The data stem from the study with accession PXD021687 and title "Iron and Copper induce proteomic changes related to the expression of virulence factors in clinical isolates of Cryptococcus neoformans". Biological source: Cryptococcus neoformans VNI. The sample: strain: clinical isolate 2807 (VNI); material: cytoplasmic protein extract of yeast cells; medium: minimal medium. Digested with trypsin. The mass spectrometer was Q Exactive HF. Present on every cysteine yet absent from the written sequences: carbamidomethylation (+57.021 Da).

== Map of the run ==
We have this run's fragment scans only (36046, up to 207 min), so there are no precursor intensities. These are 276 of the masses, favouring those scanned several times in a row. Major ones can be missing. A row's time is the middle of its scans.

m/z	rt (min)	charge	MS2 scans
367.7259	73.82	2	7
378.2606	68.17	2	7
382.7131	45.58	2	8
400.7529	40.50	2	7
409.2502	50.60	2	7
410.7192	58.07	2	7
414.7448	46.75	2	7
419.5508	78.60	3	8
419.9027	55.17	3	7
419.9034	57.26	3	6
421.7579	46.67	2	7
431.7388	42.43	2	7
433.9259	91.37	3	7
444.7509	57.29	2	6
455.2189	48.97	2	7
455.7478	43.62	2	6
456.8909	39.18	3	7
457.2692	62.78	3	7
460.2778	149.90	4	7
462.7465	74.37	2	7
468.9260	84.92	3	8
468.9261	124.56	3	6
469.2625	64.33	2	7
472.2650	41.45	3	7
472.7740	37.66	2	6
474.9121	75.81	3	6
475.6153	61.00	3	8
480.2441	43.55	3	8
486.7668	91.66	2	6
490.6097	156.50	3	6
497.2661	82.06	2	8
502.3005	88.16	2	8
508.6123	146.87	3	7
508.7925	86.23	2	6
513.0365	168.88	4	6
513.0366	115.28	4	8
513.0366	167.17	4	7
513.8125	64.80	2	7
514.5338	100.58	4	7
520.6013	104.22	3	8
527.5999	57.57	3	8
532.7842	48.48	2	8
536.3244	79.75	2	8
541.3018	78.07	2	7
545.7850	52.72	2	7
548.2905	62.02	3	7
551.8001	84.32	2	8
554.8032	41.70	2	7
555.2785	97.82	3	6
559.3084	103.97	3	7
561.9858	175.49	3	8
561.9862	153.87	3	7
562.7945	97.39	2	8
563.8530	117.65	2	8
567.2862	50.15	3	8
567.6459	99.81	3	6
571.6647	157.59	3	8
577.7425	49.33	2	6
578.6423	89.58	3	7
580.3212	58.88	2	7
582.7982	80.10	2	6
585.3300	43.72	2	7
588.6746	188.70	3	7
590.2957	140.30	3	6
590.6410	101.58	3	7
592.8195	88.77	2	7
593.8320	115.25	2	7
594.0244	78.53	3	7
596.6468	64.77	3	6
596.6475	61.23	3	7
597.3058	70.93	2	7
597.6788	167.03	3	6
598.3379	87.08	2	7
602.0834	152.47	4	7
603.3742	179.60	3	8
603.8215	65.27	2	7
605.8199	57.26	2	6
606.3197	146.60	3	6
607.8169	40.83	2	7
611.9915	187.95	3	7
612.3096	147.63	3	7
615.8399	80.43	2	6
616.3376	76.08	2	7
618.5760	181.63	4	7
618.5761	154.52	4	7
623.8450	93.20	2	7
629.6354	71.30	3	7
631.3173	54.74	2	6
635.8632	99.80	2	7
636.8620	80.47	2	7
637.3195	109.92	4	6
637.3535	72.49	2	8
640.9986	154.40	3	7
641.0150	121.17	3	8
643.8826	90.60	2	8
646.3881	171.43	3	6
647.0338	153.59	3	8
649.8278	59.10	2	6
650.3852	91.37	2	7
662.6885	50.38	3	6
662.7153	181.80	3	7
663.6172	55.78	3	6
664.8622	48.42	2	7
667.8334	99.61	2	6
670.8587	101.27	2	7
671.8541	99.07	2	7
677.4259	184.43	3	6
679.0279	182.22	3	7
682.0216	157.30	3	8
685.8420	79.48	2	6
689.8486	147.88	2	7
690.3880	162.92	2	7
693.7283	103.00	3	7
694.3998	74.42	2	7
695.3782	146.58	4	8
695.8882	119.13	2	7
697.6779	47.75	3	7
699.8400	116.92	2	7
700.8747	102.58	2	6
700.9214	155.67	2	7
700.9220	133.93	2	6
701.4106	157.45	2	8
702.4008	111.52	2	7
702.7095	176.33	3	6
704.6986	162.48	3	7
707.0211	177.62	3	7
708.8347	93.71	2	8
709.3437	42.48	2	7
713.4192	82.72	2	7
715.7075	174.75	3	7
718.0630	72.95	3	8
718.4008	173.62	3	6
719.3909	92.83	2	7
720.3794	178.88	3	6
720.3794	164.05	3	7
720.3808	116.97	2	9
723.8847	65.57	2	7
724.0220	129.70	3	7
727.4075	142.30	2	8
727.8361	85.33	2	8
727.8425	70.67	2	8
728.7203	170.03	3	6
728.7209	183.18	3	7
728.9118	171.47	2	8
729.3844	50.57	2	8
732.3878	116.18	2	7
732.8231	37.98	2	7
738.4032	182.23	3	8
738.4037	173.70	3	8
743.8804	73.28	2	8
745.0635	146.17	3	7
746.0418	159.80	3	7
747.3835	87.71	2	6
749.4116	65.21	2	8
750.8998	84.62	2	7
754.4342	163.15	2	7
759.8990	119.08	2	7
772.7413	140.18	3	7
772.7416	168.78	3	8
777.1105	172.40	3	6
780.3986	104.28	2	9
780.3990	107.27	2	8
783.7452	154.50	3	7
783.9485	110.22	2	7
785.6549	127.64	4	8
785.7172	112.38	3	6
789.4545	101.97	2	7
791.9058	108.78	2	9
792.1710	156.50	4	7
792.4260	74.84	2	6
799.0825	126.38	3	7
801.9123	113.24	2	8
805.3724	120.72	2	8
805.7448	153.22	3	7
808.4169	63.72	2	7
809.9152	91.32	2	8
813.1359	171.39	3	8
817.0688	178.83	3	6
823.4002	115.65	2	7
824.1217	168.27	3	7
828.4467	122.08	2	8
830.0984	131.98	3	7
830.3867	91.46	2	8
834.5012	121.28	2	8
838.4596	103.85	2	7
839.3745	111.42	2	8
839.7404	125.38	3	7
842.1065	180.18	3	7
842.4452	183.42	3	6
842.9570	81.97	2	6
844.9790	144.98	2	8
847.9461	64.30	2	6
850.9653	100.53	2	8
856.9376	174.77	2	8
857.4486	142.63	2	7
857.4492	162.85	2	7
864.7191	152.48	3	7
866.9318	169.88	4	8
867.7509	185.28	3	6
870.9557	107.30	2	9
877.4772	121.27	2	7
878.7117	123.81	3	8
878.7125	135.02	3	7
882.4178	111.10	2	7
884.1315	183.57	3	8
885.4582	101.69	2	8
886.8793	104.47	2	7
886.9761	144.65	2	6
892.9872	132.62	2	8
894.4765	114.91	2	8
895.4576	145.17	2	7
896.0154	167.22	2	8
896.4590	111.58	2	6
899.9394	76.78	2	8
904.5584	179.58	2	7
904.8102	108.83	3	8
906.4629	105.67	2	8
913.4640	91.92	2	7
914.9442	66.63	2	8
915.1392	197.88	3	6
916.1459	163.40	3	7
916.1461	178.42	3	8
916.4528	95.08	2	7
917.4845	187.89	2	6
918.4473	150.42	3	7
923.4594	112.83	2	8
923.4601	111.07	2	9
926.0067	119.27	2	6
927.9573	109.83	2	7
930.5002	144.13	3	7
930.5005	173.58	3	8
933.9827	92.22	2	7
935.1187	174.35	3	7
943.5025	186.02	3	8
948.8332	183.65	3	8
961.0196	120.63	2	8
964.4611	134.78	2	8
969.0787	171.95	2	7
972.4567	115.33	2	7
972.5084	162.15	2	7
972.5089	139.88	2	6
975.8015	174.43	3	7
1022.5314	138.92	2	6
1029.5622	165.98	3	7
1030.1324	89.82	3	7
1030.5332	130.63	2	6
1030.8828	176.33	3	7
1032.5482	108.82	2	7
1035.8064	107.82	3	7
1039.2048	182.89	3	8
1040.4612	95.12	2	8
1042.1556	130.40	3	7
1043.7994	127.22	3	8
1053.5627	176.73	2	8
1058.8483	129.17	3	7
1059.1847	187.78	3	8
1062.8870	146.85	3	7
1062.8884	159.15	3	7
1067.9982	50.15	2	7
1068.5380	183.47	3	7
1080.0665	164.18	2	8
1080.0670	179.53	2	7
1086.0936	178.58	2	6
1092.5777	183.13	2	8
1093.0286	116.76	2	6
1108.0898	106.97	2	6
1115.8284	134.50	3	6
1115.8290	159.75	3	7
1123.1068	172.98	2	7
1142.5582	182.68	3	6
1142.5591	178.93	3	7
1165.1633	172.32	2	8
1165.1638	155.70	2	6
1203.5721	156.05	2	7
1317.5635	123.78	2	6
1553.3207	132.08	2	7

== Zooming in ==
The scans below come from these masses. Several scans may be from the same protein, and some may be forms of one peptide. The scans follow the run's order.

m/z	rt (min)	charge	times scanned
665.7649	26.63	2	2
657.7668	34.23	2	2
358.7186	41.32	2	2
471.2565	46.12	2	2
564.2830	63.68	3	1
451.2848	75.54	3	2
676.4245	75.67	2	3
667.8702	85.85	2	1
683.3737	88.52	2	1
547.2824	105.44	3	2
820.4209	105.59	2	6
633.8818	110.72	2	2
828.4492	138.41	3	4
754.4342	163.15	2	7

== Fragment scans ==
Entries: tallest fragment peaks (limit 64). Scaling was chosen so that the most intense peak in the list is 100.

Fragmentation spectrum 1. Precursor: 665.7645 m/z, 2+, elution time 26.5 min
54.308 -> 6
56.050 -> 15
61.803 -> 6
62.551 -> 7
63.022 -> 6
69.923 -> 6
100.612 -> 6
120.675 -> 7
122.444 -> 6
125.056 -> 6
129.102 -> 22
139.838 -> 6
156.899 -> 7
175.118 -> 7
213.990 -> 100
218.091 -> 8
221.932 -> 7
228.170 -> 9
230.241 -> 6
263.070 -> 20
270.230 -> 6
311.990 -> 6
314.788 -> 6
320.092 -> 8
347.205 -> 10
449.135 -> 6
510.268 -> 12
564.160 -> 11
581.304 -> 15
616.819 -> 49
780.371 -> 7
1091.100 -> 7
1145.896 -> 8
Marked peaks: 263.070 -> b2, 581.304 -> y5, 510.268 -> y4, 564.160 -> b5, 347.205 -> y3, 320.092 -> b3, 175.118 -> y1, 449.135 -> b4
Sequences that fit:
#1 M(ox)DGEDGEAYTAR [0.99]
From: Chlorophyll synthesis pathway protein BchC (CNAG_00115, J9VFX5)

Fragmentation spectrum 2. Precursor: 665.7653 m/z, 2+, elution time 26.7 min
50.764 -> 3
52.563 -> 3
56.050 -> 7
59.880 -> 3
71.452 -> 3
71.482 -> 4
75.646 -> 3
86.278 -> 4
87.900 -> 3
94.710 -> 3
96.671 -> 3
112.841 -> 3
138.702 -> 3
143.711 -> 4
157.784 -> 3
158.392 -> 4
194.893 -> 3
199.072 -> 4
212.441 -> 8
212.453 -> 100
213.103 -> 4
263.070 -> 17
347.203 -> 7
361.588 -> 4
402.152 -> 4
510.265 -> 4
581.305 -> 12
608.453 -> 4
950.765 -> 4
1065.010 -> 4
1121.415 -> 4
The same precursor as scan 1 and at about the same time. Recurring here: scan 1's b2, y3, y4 and y5.
Marked peaks: 263.070 -> b2, 581.305 -> y5, 347.203 -> y3, 510.265 -> y4, 199.072 -> b2-CH4SO
Sequences that fit:
#1 M(ox)DGEDGEAYTAR [0.90]
From: Chlorophyll synthesis pathway protein BchC (CNAG_00115, J9VFX5)

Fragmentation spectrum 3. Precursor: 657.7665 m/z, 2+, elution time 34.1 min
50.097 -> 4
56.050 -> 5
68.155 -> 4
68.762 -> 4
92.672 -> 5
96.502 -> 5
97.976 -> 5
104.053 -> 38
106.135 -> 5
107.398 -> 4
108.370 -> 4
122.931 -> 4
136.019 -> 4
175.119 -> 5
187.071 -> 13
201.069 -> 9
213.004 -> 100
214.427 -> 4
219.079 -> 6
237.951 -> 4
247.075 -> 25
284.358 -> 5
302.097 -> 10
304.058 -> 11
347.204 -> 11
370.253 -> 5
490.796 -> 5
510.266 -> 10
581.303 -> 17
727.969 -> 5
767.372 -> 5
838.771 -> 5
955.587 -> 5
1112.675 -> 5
Against scan 1, the neutral mass is about 16.00 Da lighter. Recurring here: scan 1's y1, y3, y4 and y5. Shifted by that mass: scan 1's b2 to 247.075.
Marked peaks: 104.053 -> imm. M, 247.075 -> b2, 581.303 -> y5, 347.204 -> y3, 510.266 -> y4, 302.097 -> int DGE, 219.079 -> a2, 175.119 -> y1, 767.372 -> y7
Sequences that fit:
#1 MDGEDGEAYTAR [0.99]
From: Chlorophyll synthesis pathway protein BchC (CNAG_00115, J9VFX5)

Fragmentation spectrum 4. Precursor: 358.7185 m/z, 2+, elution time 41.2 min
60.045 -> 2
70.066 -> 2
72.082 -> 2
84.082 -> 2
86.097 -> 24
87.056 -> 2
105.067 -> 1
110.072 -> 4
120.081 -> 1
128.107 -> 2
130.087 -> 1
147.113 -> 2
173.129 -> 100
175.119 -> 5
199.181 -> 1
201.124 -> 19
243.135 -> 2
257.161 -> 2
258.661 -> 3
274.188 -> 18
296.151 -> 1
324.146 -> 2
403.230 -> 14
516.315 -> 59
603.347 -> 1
Marked peaks: none
Sequences that fit: none found

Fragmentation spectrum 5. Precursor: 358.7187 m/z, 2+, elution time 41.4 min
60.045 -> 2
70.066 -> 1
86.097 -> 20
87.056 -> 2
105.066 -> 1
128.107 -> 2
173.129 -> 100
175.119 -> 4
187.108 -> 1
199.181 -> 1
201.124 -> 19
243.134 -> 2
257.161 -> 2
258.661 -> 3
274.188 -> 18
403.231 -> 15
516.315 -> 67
Marked peaks: none
Sequences that fit: unidentified

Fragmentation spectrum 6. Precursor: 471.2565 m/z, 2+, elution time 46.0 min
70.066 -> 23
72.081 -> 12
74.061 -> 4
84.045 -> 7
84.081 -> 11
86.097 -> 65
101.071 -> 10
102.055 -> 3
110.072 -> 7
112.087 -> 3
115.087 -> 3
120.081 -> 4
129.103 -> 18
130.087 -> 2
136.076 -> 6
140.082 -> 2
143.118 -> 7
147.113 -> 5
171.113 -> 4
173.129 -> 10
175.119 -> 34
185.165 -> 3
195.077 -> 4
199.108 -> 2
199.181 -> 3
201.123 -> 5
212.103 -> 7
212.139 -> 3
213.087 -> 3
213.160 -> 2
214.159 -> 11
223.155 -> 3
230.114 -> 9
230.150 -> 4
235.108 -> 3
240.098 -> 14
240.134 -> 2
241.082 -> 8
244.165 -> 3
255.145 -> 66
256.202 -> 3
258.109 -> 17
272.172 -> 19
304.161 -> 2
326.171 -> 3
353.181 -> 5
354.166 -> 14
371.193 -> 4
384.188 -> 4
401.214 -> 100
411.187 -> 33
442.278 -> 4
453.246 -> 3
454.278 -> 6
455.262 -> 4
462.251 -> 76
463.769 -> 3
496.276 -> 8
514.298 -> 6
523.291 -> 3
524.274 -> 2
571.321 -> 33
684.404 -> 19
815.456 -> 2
Marked peaks: 401.214 -> y3, 462.251 -> p-H2O 2+, 86.097 -> imm. L/I, 175.119 -> y1, 411.187 -> b4-NH3, 571.321 -> y5, 70.066 -> imm. P, 684.404 -> y6, 258.109 -> b2, 354.166 -> b3-NH3, 240.098 -> b2-H2O, 101.071 -> a1, 230.114 -> a2, 241.082 -> b2-NH3, 143.118 -> int LG-CO, 84.045 -> imm. E-H2O, 514.298 -> y4, 353.181 -> b3-H2O, 371.193 -> b3, 171.113 -> int LG, 384.188 -> y3-NH3, 523.291 -> b5-H2O, 112.087 -> imm. R-NH3, 102.055 -> imm. E, 304.161 -> y2, 524.274 -> b5-NH3
Sequences that fit:
#1 QELGIPER [0.99]
From: Chlorophyll synthesis pathway protein BchC (CNAG_00115, J9VFX5)

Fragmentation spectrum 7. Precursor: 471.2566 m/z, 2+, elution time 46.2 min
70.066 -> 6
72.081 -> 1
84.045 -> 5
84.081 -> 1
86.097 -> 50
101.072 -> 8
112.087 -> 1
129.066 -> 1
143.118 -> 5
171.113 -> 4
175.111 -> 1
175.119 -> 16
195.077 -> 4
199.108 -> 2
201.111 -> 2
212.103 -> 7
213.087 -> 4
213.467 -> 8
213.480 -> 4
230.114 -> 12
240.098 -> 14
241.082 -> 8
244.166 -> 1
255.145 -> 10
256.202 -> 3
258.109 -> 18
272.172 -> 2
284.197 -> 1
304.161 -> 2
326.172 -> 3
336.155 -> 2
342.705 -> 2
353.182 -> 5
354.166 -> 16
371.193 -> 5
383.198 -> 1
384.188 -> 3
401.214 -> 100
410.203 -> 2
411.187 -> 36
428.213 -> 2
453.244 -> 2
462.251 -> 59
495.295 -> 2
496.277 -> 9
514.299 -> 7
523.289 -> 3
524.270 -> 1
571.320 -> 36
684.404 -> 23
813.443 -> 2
Same precursor as scan 6 and at about the same time. The peaks in common include that scan's b2, b3, y1, y2, y3, y4, y5 and y6.
Marked peaks: 401.214 -> y3, 462.251 -> p-H2O 2+, 86.097 -> imm. L/I, 411.187 -> b4-NH3, 571.320 -> y5, 684.404 -> y6, 258.109 -> b2, 354.166 -> b3-NH3, 175.119 -> y1, 240.098 -> b2-H2O, 230.114 -> a2, 101.072 -> a1, 241.082 -> b2-NH3, 514.299 -> y4, 70.066 -> imm. P, 353.182 -> b3-H2O, 143.118 -> int LG-CO, 371.193 -> b3, 84.045 -> imm. E-H2O, 171.113 -> int LG, 384.188 -> y3-NH3, 523.289 -> b5-H2O, 813.443 -> y7, 410.203 -> b4-H2O, 428.213 -> b4, 304.161 -> y2, 342.705 -> y6 2+, 284.197 -> int LGI, 112.087 -> imm. R-NH3, 524.270 -> b5-NH3
Sequences that fit:
#1 QELGIPER [0.99]
From: Chlorophyll synthesis pathway protein BchC (CNAG_00115, J9VFX5)

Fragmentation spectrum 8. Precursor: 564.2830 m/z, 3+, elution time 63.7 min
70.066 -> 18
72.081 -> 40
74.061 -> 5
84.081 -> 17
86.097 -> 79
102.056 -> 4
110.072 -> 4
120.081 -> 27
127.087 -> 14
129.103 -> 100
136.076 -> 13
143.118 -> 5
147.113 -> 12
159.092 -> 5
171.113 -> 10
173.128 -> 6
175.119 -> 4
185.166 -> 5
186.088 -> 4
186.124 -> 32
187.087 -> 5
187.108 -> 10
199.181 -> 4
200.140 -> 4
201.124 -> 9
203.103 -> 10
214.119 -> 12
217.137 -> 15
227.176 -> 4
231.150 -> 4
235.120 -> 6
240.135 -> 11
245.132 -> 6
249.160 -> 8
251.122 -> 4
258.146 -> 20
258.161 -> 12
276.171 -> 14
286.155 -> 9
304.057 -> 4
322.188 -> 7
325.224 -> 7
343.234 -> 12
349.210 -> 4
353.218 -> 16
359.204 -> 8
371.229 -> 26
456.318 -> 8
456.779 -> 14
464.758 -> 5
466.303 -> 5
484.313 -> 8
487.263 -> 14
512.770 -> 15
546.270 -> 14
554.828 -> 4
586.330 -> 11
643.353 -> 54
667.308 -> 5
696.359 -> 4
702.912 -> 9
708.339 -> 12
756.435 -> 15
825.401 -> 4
Marked peaks: 129.103 -> y1-H2O, 120.081 -> imm. F, 84.081 -> imm. K-NH3, 512.770 -> y9 2+, 276.171 -> b2, 147.113 -> y1, 708.339 -> y12 2+, 258.161 -> b2-H2O, 667.308 -> b5, 74.061 -> y1 2+, 102.056 -> imm. E, 349.210 -> y3, 696.359 -> y6, 825.401 -> y7
Sequences that fit:
#1 FKFEDAKEAFETTK [0.90]
From: Chlorophyll synthesis pathway protein BchC (CNAG_00115, J9VFX5)

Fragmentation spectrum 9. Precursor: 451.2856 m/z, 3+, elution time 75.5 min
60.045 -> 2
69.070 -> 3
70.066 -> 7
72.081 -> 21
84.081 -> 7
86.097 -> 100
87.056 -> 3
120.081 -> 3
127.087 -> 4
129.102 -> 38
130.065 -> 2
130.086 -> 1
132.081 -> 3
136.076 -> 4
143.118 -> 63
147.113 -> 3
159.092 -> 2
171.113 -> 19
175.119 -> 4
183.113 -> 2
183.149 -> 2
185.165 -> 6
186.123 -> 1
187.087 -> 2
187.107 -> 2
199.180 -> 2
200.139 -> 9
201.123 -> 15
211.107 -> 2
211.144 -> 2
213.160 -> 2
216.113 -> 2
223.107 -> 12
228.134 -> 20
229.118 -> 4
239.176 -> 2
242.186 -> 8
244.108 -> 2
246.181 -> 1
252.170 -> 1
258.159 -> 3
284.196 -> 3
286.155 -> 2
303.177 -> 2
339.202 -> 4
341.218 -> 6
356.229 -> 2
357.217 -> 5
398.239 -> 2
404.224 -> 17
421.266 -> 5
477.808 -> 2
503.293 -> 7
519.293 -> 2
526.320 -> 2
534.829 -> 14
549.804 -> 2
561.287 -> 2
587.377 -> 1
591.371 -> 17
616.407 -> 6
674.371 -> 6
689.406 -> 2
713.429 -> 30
Marked peaks: 86.097 -> imm. L/I, 143.118 -> a2, 713.429 -> y6, 72.081 -> imm. V, 228.134 -> int IN, 171.113 -> b2, 404.224 -> y3, 591.371 -> y10 2+, 201.123 -> int VT, 534.829 -> y9 2+, 200.139 -> int IN-CO, 242.186 -> int LK, 70.066 -> imm. P, 84.081 -> imm. K-NH3, 503.293 -> y4, 185.165 -> int LV-CO, 341.218 -> int LIN, 421.266 -> y7 2+, 357.217 -> y6 2+, 175.119 -> y1, 284.196 -> b3, 87.056 -> imm. N, 526.320 -> y9-NH3 2+, 211.144 -> int PL, 303.177 -> y2, 183.149 -> int PL-CO, 398.239 -> b4, 183.113 -> int VT-H2O, 356.229 -> int NLK, 213.160 -> int LV, 477.808 -> y8 2+
Sequences that fit:
#1 GLINLKPLVTQR [0.99]
From: Chlorophyll synthesis pathway protein BchC (CNAG_00115, J9VFX5)

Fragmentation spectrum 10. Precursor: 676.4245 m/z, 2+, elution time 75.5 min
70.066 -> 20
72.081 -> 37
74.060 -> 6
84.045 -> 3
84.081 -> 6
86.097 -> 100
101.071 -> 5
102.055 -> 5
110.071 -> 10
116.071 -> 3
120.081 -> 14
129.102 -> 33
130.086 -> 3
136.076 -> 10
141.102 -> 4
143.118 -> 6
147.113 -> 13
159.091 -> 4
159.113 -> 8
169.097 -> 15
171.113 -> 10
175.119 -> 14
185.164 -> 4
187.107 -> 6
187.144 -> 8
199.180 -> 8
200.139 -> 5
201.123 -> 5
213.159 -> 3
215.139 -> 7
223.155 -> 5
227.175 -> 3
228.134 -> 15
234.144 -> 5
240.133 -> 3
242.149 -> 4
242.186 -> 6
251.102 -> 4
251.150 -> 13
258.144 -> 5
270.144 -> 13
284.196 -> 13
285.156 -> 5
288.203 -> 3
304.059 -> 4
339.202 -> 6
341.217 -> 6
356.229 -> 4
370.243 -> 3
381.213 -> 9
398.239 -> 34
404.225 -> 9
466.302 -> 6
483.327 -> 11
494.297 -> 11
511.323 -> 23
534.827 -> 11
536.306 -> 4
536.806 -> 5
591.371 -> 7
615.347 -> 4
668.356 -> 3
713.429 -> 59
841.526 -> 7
The same neutral mass as scan 9, at another charge and at about the same time. Shared peaks include scan 9's b2, b3, b4, y1, y3, y6, y9 2+ and y10 2+.
Marked peaks: 86.097 -> imm. L/I, 713.429 -> y6, 72.081 -> imm. V, 398.239 -> b4, 511.323 -> b5, 70.066 -> imm. P, 228.134 -> int IN, 175.119 -> y1, 284.196 -> b3, 483.327 -> a5, 534.827 -> y9 2+, 494.297 -> b5-NH3, 171.113 -> b2, 381.213 -> b4-NH3, 404.225 -> y3, 199.180 -> int LI-CO, 841.526 -> y7, 591.371 -> y10 2+, 242.186 -> int LK, 341.217 -> int LIN, 466.302 -> b9-NH3 2+, 143.118 -> a2, 84.081 -> imm. K-NH3, 74.060 -> imm. T, 101.071 -> imm. Q, 200.139 -> int IN-CO, 201.123 -> int VT, 185.164 -> int LV-CO, 356.229 -> int NLK, 84.045 -> imm. Q-NH3, 370.243 -> a4, 227.175 -> int LI, 213.159 -> int LV
Sequences that fit:
#1 GLINLKPLVTQR [0.99]
From: Chlorophyll synthesis pathway protein BchC (CNAG_00115, J9VFX5)

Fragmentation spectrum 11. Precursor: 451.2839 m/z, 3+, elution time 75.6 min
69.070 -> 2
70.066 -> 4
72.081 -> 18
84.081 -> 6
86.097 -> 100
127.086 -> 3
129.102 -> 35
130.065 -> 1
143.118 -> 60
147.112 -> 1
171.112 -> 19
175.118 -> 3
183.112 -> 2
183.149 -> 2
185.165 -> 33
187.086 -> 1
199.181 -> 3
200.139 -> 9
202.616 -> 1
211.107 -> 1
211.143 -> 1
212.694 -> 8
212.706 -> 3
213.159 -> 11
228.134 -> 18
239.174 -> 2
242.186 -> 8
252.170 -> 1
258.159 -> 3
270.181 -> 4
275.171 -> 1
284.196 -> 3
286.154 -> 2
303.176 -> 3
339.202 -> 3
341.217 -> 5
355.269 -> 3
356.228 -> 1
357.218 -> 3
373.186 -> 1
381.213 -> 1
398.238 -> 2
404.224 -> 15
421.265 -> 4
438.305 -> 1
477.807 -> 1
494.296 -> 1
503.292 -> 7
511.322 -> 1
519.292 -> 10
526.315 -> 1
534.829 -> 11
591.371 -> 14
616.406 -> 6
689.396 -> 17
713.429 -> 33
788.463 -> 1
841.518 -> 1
The same neutral mass as scan 10, at another charge and at about the same time. Shared peaks include scan 10's b4, b5, y1, y3, y6, y7, y9 2+ and y10 2+.
Marked peaks: 86.097 -> imm. L/I, 143.118 -> a2, 185.165 -> int LV-CO, 713.429 -> y6, 171.112 -> b2, 228.134 -> int IN, 72.081 -> imm. V, 404.224 -> y3, 591.371 -> y10 2+, 534.829 -> y9 2+, 213.159 -> int LV, 200.139 -> int IN-CO, 242.186 -> int LK, 503.292 -> y4, 84.081 -> imm. K-NH3, 341.217 -> int LIN, 421.265 -> y7 2+, 70.066 -> imm. P, 357.218 -> y6 2+, 284.196 -> b3, 303.176 -> y2, 175.118 -> y1, 183.149 -> int PL-CO, 398.238 -> b4, 356.228 -> int NLK, 438.305 -> int KPLV, 841.518 -> y7, 511.322 -> b5, 211.143 -> int PL, 494.296 -> b5-NH3, 381.213 -> b4-NH3, 202.616 -> y3 2+, 526.315 -> y9-NH3 2+, 477.807 -> y8 2+
Sequences that fit:
#1 GLINLKPLVTQR [0.99]
From: Chlorophyll synthesis pathway protein BchC (CNAG_00115, J9VFX5)

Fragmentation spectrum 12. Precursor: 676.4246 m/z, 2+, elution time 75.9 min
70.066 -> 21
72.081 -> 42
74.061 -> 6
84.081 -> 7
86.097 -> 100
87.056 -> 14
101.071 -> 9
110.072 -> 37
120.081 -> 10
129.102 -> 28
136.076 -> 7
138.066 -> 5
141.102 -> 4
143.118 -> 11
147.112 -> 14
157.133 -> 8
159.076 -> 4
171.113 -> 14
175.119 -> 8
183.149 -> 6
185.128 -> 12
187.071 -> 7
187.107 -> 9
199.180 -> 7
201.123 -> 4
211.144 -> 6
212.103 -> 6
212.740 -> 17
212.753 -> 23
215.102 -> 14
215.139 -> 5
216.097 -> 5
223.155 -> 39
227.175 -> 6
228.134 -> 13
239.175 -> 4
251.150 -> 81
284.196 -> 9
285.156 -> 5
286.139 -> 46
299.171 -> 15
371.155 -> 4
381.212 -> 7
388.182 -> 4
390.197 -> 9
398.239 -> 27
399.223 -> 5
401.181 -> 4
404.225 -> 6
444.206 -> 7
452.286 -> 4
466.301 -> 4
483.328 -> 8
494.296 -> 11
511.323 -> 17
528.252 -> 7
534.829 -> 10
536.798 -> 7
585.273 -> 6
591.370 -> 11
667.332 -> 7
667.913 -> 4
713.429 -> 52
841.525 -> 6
The same precursor as scan 10 and at about the same time. The peaks in common include scan 10's b4, b5, y1, y3, y6, y7, y9 2+ and y10 2+.
Marked peaks: 86.097 -> imm. L/I, 713.429 -> y6, 72.081 -> imm. V, 398.239 -> b4, 70.066 -> imm. P, 511.323 -> b5, 171.113 -> b2, 87.056 -> imm. N, 143.118 -> a2, 591.370 -> y10 2+, 494.296 -> b5-NH3, 534.829 -> y9 2+, 284.196 -> b3, 101.071 -> imm. Q, 483.328 -> a5, 175.119 -> y1, 84.081 -> imm. K-NH3, 381.212 -> b4-NH3, 841.525 -> y7, 404.225 -> y3, 74.061 -> imm. T, 466.301 -> b9-NH3 2+, 667.913 -> p-NH3 2+
Sequences that fit:
#1 GLINLKPLVTQR [0.99]
From: Chlorophyll synthesis pathway protein BchC (CNAG_00115, J9VFX5)

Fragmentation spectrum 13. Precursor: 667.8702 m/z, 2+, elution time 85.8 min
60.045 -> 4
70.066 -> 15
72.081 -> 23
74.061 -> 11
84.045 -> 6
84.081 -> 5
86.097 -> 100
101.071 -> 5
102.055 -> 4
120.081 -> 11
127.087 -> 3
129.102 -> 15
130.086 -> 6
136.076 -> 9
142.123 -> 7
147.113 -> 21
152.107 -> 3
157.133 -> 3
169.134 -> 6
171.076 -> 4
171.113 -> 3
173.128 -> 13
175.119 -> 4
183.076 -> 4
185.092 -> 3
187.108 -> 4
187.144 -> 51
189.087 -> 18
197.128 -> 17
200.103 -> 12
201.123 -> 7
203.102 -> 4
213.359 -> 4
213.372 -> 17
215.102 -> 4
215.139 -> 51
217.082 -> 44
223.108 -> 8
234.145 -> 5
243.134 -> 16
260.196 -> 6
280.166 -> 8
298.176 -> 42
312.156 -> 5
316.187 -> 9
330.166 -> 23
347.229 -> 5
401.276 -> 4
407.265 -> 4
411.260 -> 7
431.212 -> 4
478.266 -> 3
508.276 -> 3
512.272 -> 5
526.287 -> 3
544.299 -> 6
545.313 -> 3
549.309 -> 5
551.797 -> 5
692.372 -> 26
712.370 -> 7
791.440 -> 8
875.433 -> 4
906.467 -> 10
Marked peaks: 86.097 -> imm. L/I, 187.144 -> a2, 215.139 -> b2, 298.176 -> b3-H2O, 692.372 -> y6, 330.166 -> int TLD, 72.081 -> imm. V, 147.113 -> y1, 197.128 -> b2-H2O, 129.102 -> y1-H2O, 120.081 -> imm. F, 74.061 -> imm. T, 906.467 -> y8, 316.187 -> b3, 791.440 -> y7, 411.260 -> b4-H2O, 260.196 -> y2, 130.086 -> y1-NH3, 544.299 -> b5, 84.081 -> imm. K-NH3, 312.156 -> int TLD-H2O, 551.797 -> y10-H2O 2+, 187.108 -> int DV-CO, 215.102 -> int DV, 431.212 -> int TTLD, 407.265 -> y3, 203.102 -> int TT, 526.287 -> b5-H2O, 185.092 -> int TT-H2O
Sequences that fit:
#1 LTTLDVGNNFIK [0.99]
From: Enzyme regulator (CNAG_01241, J9VT83)

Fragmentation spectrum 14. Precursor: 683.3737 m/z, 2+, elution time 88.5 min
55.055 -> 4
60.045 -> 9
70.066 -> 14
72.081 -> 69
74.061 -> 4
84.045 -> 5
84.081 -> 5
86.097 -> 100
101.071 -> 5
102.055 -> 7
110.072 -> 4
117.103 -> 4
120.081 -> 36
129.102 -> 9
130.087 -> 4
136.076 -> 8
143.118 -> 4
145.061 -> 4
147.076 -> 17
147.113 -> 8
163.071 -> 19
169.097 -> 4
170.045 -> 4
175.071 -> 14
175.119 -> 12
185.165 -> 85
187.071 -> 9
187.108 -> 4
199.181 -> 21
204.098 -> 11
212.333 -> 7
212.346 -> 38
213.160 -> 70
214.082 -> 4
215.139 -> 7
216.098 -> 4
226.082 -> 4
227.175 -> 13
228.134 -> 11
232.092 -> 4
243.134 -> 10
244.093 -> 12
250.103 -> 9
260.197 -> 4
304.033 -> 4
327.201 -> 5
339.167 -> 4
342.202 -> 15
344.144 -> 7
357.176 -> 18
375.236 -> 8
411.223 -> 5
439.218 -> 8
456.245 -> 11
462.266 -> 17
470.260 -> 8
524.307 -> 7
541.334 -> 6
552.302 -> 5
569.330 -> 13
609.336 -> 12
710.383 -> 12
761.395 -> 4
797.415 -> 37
Marked peaks: 86.097 -> imm. L/I, 185.165 -> a2, 213.160 -> b2, 72.081 -> imm. V, 797.415 -> y7, 120.081 -> imm. F, 357.176 -> int LEN, 462.266 -> y4, 147.076 -> int SS-CO, 342.202 -> b3, 175.071 -> int SS, 569.330 -> b5, 244.093 -> int EN, 609.336 -> y5, 175.119 -> y1, 710.383 -> y6, 456.245 -> b4, 228.134 -> int NL, 243.134 -> int LE, 60.045 -> imm. S, 470.260 -> int LENL, 439.218 -> b4-NH3, 375.236 -> y3, 102.055 -> imm. E, 215.139 -> int LE-CO, 541.334 -> a5, 84.045 -> imm. E-H2O, 552.302 -> b5-NH3, 226.082 -> int EN-H2O, 216.098 -> int EN-CO, 74.061 -> imm. T, 339.167 -> int LEN-H2O
Sequences that fit:
#1 VLENLSTFSSLR [0.99]
From: Enzyme regulator (CNAG_01241, J9VT83)

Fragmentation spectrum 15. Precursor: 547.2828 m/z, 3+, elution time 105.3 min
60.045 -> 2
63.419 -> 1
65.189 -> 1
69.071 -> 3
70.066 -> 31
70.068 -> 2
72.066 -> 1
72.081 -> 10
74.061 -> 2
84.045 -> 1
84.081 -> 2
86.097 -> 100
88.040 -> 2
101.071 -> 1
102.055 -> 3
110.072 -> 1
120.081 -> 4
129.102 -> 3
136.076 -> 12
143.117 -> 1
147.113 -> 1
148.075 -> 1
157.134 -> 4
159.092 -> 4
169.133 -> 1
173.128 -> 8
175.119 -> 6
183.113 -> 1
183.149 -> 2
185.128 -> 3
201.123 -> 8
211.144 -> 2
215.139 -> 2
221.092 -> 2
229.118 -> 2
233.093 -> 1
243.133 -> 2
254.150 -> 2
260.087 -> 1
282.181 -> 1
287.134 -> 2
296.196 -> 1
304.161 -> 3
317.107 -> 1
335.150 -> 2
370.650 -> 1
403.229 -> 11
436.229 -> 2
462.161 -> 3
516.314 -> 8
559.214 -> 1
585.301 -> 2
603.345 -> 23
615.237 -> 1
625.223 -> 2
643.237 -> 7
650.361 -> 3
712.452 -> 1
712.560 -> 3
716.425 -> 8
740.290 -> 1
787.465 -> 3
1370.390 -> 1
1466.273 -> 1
Marked peaks: 86.097 -> imm. L/I, 70.066 -> imm. P, 603.345 -> y5, 136.076 -> imm. Y, 403.229 -> y3, 72.081 -> imm. V, 201.123 -> int IS, 516.314 -> y4, 716.425 -> y6, 173.128 -> int IS-CO, 643.237 -> b6, 175.119 -> y1, 157.134 -> int LA-CO, 787.465 -> y7, 304.161 -> y2, 462.161 -> b5-H2O, 102.055 -> imm. E, 185.128 -> int LA, 60.045 -> imm. S, 183.149 -> int PL-CO, 221.092 -> b2, 229.118 -> int VE, 625.223 -> b6-H2O, 287.134 -> y2-NH3, 88.040 -> imm. D, 211.144 -> int PL, 282.181 -> int PLA, 740.290 -> b7, 84.045 -> imm. E-H2O, 317.107 -> int GSGD, 183.113 -> int IS-H2O, 615.237 -> a6, 260.087 -> int SGD
Sequences that fit:
#1 YGSGDYPLAISLVER [0.99]
From: Chlorophyll synthesis pathway protein BchC (CNAG_00115, J9VFX5)

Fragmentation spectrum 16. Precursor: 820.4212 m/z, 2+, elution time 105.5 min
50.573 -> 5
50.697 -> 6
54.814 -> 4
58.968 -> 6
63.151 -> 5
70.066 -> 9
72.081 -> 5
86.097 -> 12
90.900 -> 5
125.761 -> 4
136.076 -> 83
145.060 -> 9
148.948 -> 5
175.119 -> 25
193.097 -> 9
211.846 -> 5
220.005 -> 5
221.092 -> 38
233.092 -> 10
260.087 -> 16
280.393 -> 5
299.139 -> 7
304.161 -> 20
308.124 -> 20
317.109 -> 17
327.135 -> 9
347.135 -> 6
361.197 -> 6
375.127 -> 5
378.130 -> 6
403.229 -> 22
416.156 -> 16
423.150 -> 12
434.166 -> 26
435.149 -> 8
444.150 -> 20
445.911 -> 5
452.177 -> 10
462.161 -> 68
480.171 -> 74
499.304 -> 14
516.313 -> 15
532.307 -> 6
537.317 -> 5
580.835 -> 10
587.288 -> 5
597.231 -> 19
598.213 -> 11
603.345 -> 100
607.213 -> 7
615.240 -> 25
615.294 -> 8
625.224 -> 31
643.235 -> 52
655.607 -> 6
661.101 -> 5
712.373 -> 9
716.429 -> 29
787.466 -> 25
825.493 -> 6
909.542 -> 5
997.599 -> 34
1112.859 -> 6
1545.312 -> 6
The same neutral mass as scan 15, at another charge and at about the same time. Shared peaks include scan 15's b6, y1, y2, y3, y4, y5, y6 and y7.
Marked peaks: 603.345 -> y5, 136.076 -> imm. Y, 480.171 -> b5, 462.161 -> b5-H2O, 643.235 -> b6, 221.092 -> b2, 997.599 -> y9, 625.224 -> b6-H2O, 716.429 -> y6, 787.466 -> y7, 615.240 -> a6, 175.119 -> y1, 403.229 -> y3, 304.161 -> y2, 308.124 -> b3, 317.109 -> int GSGD, 260.087 -> int SGD, 516.313 -> y4, 499.304 -> y9 2+, 423.150 -> int SGDY, 86.097 -> imm. L/I, 452.177 -> a5, 580.835 -> y10 2+, 145.060 -> int GS, 70.066 -> imm. P, 193.097 -> a2, 347.135 -> b4-H2O, 72.081 -> imm. V
Sequences that fit:
#1 YGSGDYPLAISLVER [0.99]
From: Chlorophyll synthesis pathway protein BchC (CNAG_00115, J9VFX5)

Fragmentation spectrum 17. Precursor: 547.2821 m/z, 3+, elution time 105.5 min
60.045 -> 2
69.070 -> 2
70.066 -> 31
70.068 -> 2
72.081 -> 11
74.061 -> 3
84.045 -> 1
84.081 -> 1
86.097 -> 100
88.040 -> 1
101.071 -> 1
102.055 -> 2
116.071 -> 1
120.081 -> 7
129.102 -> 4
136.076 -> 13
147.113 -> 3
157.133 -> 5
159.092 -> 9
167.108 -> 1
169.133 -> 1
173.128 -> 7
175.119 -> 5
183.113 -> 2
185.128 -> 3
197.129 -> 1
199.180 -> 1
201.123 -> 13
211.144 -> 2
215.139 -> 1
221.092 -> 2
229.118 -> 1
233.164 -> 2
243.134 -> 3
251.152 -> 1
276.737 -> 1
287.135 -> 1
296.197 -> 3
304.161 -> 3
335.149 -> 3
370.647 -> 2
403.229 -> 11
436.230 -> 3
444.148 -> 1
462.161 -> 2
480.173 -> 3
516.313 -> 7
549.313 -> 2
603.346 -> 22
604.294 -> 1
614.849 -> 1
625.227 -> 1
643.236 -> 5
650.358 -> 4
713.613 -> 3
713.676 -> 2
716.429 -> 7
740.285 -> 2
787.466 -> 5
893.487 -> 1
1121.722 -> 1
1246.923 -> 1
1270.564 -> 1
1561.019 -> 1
Same precursor as scan 15 and at about the same time. The peaks in common include scan 15's b7, y1, y2, y3, y4, y5, y6 and y7.
Marked peaks: 86.097 -> imm. L/I, 70.066 -> imm. P, 603.346 -> y5, 136.076 -> imm. Y, 201.123 -> int IS, 72.081 -> imm. V, 403.229 -> y3, 173.128 -> int IS-CO, 716.429 -> y6, 516.313 -> y4, 175.119 -> y1, 643.236 -> b6, 787.466 -> y7, 157.133 -> int LA-CO, 185.128 -> int LA, 304.161 -> y2, 480.173 -> b5, 183.113 -> int IS-H2O, 462.161 -> b5-H2O, 221.092 -> b2, 102.055 -> imm. E, 60.045 -> imm. S, 740.285 -> b7, 211.144 -> int PL, 229.118 -> int VE, 84.045 -> imm. E-H2O, 287.135 -> y2-NH3, 88.040 -> imm. D, 625.227 -> b6-H2O
Sequences that fit:
#1 YGSGDYPLAISLVER [0.99]
From: Chlorophyll synthesis pathway protein BchC (CNAG_00115, J9VFX5)

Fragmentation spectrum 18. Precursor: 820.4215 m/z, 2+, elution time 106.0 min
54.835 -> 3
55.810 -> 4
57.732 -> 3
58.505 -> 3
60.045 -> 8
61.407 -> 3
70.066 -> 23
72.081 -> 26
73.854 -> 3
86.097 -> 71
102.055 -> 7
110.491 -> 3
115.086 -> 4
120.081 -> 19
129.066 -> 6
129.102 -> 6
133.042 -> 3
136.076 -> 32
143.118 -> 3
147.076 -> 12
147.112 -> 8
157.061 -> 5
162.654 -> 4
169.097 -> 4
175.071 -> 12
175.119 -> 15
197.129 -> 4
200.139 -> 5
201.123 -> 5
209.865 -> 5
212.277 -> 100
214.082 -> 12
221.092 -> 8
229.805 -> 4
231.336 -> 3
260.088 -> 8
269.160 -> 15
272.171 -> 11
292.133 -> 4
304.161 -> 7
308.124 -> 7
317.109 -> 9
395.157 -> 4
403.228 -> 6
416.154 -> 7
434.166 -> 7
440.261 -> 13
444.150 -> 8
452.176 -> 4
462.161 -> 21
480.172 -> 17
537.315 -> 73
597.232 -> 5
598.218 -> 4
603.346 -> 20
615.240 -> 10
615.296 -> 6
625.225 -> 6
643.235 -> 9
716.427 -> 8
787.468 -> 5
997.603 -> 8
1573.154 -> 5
Same precursor as scan 16 and at about the same time. Recurring here: that scan's b6, y1, y2, y3, y5, y6, y7 and y9.
Marked peaks: 86.097 -> imm. L/I, 136.076 -> imm. Y, 72.081 -> imm. V, 70.066 -> imm. P, 462.161 -> b5-H2O, 603.346 -> y5, 480.172 -> b5, 175.119 -> y1, 615.240 -> a6, 317.109 -> int GSGD, 643.235 -> b6, 221.092 -> b2, 260.088 -> int SGD, 997.603 -> y9, 60.045 -> imm. S, 716.427 -> y6, 102.055 -> imm. E, 304.161 -> y2, 308.124 -> b3, 625.225 -> b6-H2O, 403.228 -> y3, 787.468 -> y7, 452.176 -> a5
Sequences that fit:
#1 YGSGDYPLAISLVER [0.99]
From: Chlorophyll synthesis pathway protein BchC (CNAG_00115, J9VFX5)

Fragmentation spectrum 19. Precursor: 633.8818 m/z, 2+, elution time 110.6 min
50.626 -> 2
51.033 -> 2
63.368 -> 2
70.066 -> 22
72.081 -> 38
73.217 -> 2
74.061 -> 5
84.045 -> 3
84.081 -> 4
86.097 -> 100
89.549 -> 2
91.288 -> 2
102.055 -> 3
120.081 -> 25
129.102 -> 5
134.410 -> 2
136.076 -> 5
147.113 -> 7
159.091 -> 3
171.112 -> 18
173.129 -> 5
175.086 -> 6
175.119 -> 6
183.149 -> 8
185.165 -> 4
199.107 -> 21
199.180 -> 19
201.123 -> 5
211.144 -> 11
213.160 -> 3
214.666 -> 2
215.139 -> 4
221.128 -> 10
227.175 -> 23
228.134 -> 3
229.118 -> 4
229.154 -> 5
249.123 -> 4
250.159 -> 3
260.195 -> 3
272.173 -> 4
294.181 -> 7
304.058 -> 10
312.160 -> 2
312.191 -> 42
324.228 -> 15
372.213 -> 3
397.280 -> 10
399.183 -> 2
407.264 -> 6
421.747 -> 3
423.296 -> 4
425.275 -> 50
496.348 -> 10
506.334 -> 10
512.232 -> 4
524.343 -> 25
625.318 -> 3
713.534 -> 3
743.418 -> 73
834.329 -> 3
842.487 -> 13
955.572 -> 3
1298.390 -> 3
Marked peaks: 86.097 -> imm. L/I, 743.418 -> y6, 425.275 -> b4, 312.191 -> b3, 72.081 -> imm. V, 120.081 -> imm. F, 524.343 -> b5, 227.175 -> int LL, 70.066 -> imm. P, 199.107 -> b2, 199.180 -> int LL-CO, 171.112 -> a2, 324.228 -> int PLL, 842.487 -> y7, 211.144 -> int PL, 397.280 -> a4, 506.334 -> b5-H2O, 496.348 -> a5, 183.149 -> int PL-CO, 294.181 -> b3-H2O, 175.119 -> y1, 407.264 -> b4-H2O, 74.061 -> a1, 423.296 -> int PLLV, 185.165 -> int LV-CO, 272.173 -> y2, 213.160 -> int LV, 955.572 -> y8, 372.213 -> y6 2+, 421.747 -> y7 2+, 228.134 -> int LN
Sequences that fit:
#1 TPLLVPLNFPR [0.99]
From: Enzyme regulator (CNAG_01241, J9VT83)

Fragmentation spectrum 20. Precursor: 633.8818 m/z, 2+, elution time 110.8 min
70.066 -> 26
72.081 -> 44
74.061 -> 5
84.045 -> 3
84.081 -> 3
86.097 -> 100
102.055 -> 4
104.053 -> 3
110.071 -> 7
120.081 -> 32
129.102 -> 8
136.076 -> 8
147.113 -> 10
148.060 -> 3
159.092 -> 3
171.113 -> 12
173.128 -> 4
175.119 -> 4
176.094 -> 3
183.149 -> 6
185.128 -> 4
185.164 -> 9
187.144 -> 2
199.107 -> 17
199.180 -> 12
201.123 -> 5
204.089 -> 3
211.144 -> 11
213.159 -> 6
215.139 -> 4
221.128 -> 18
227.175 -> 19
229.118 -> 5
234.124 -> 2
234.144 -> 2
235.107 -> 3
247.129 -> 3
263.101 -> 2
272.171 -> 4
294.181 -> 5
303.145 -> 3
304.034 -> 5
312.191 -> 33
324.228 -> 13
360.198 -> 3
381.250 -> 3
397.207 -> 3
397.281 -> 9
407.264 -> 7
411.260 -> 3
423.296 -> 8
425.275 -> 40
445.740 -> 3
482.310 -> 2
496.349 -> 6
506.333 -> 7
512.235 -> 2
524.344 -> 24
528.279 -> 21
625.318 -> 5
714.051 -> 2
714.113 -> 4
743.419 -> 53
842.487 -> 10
Same precursor as scan 19 and at about the same time. The peaks in common include scan 19's b2, b3, b4, b5, y1, y2, y6 and y7.
Marked peaks: 86.097 -> imm. L/I, 743.419 -> y6, 72.081 -> imm. V, 425.275 -> b4, 312.191 -> b3, 120.081 -> imm. F, 70.066 -> imm. P, 524.344 -> b5, 227.175 -> int LL, 199.107 -> b2, 324.228 -> int PLL, 171.113 -> a2, 199.180 -> int LL-CO, 211.144 -> int PL, 842.487 -> y7, 185.164 -> int LV-CO, 397.281 -> a4, 423.296 -> int PLLV, 407.264 -> b4-H2O, 506.333 -> b5-H2O, 213.159 -> int LV, 496.349 -> a5, 183.149 -> int PL-CO, 294.181 -> b3-H2O, 74.061 -> a1, 175.119 -> y1, 272.171 -> y2
Sequences that fit:
#1 TPLLVPLNFPR [0.99]
From: Enzyme regulator (CNAG_01241, J9VT83)

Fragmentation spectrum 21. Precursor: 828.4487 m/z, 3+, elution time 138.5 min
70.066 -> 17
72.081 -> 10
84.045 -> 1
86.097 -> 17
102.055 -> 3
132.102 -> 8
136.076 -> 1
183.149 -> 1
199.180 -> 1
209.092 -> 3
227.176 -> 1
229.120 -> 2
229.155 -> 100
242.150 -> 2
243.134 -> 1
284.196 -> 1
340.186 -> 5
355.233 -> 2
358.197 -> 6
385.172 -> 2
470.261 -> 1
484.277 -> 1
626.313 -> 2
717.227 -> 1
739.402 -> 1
Marked peaks: none
Sequences that fit: no reliable match

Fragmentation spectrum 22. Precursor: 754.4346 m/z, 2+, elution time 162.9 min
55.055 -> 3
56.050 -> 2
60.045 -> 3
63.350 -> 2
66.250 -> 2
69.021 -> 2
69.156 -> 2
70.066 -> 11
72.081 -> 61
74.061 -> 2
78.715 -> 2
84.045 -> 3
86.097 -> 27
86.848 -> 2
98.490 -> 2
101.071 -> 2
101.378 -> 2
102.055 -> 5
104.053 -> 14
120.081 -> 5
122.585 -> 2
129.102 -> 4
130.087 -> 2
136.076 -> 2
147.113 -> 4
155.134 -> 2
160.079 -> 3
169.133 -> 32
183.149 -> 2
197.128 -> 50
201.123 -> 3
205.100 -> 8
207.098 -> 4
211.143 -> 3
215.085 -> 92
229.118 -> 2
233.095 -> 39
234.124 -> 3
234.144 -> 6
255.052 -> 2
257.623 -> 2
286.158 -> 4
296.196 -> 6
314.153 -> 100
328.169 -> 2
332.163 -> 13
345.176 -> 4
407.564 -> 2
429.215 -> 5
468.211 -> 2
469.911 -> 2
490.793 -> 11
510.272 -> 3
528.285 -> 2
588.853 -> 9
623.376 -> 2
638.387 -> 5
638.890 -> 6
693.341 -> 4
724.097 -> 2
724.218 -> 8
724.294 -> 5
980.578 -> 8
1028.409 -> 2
Marked peaks: 314.153 -> b3-H2O, 215.085 -> b2-H2O, 72.081 -> imm. V, 197.128 -> int VP, 233.095 -> b2, 169.133 -> int VP-CO, 86.097 -> imm. L/I, 104.053 -> imm. M, 332.163 -> b3, 70.066 -> imm. P, 490.793 -> y8 2+, 588.853 -> y10 2+, 205.100 -> a2, 980.578 -> y8, 234.144 -> y2, 638.890 -> y11 2+ 13C, 296.196 -> int VPV, 120.081 -> imm. F, 429.215 -> b4, 638.387 -> y11 2+, 129.102 -> y1-H2O, 147.113 -> y1, 201.123 -> int TV, 510.272 -> b5-H2O, 211.143 -> int PL, 60.045 -> imm. S, 623.376 -> y5, 136.076 -> imm. Y, 528.285 -> b5, 74.061 -> imm. T, 183.149 -> int PL-CO, 130.087 -> y1-NH3
Sequences that fit:
#1 MTVPVPLFYIISK [0.99]
From: Chlorophyll synthesis pathway protein BchC (CNAG_00115, J9VFX5)

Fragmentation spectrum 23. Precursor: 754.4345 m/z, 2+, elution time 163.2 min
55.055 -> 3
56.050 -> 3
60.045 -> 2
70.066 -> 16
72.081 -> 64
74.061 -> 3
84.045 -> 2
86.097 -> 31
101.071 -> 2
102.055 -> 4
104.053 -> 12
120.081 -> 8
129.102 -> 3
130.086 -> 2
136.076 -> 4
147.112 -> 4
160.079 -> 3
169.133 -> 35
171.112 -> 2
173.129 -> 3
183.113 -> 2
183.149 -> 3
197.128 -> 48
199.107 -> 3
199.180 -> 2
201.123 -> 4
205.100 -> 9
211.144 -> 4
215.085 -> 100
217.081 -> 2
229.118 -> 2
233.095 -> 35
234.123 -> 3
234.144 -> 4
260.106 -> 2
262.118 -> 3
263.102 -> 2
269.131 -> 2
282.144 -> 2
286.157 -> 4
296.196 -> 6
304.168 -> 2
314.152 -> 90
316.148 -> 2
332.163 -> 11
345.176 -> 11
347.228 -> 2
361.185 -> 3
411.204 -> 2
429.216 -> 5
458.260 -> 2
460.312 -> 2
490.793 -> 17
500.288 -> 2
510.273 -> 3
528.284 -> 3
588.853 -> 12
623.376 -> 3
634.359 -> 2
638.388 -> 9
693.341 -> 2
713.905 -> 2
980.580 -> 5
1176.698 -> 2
Same precursor as scan 22 and at about the same time. The peaks in common include that scan's b5, y1, y2, y5, y8, y8 2+, y10 2+ and y11 2+.
Marked peaks: 215.085 -> b2-H2O, 314.152 -> b3-H2O, 72.081 -> imm. V, 197.128 -> int VP, 169.133 -> int VP-CO, 233.095 -> b2, 86.097 -> imm. L/I, 490.793 -> y8 2+, 70.066 -> imm. P, 588.853 -> y10 2+, 104.053 -> imm. M, 332.163 -> b3, 205.100 -> a2, 638.388 -> y11 2+, 120.081 -> imm. F, 296.196 -> int VPV, 429.216 -> b4, 980.580 -> y8, 147.112 -> y1, 211.144 -> int PL, 201.123 -> int TV, 136.076 -> imm. Y, 234.144 -> y2, 129.102 -> y1-H2O, 510.273 -> b5-H2O, 528.284 -> b5, 74.061 -> imm. T, 183.149 -> int PL-CO, 173.129 -> int TV-CO, 623.376 -> y5, 411.204 -> b4-H2O, 347.228 -> y3, 500.288 -> a5, 1176.698 -> y10, 183.113 -> int TV-H2O, 634.359 -> int PLFYI, 460.312 -> y4, 304.168 -> a3, 130.086 -> y1-NH3, 60.045 -> imm. S
Sequences that fit:
#1 MTVPVPLFYIISK [0.99]
From: Chlorophyll synthesis pathway protein BchC (CNAG_00115, J9VFX5)

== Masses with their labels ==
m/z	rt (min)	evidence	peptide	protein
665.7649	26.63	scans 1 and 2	M(ox)DGEDGEAYTAR	Chlorophyll synthesis pathway protein BchC (J9VFX5)
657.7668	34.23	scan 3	MDGEDGEAYTAR	Chlorophyll synthesis pathway protein BchC (J9VFX5)
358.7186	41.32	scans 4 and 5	not assigned	-
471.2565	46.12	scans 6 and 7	QELGIPER	Chlorophyll synthesis pathway protein BchC (J9VFX5)
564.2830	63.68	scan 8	FKFEDAKEAFETTK	Chlorophyll synthesis pathway protein BchC (J9VFX5)
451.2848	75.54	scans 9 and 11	GLINLKPLVTQR	Chlorophyll synthesis pathway protein BchC (J9VFX5)
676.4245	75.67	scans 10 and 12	GLINLKPLVTQR	Chlorophyll synthesis pathway protein BchC (J9VFX5)
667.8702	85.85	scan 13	LTTLDVGNNFIK	Enzyme regulator (J9VT83)
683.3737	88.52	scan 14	VLENLSTFSSLR	Enzyme regulator (J9VT83)
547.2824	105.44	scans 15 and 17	YGSGDYPLAISLVER	Chlorophyll synthesis pathway protein BchC (J9VFX5)
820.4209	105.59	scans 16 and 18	YGSGDYPLAISLVER	Chlorophyll synthesis pathway protein BchC (J9VFX5)
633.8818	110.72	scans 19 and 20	TPLLVPLNFPR	Enzyme regulator (J9VT83)
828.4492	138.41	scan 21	not assigned	-
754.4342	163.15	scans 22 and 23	MTVPVPLFYIISK	Chlorophyll synthesis pathway protein BchC (J9VFX5)

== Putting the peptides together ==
- Scans 1, 2, 3, 6, 7, 8, 9, 10, 11, 12, 15, 16, 17, 18, 22 and 23: 6 peptides of Chlorophyll synthesis pathway protein BchC (CNAG_00115, J9VFX5). These scans cover residues 233-244, 251-258, 298-310 and 320-360 of its 379 residues.
- Scans 13, 14, 19 and 20: 3 peptides of Enzyme regulator (CNAG_01241, J9VT83). These scans cover residues 87-97, 233-244 and 287-298 of its 374 residues.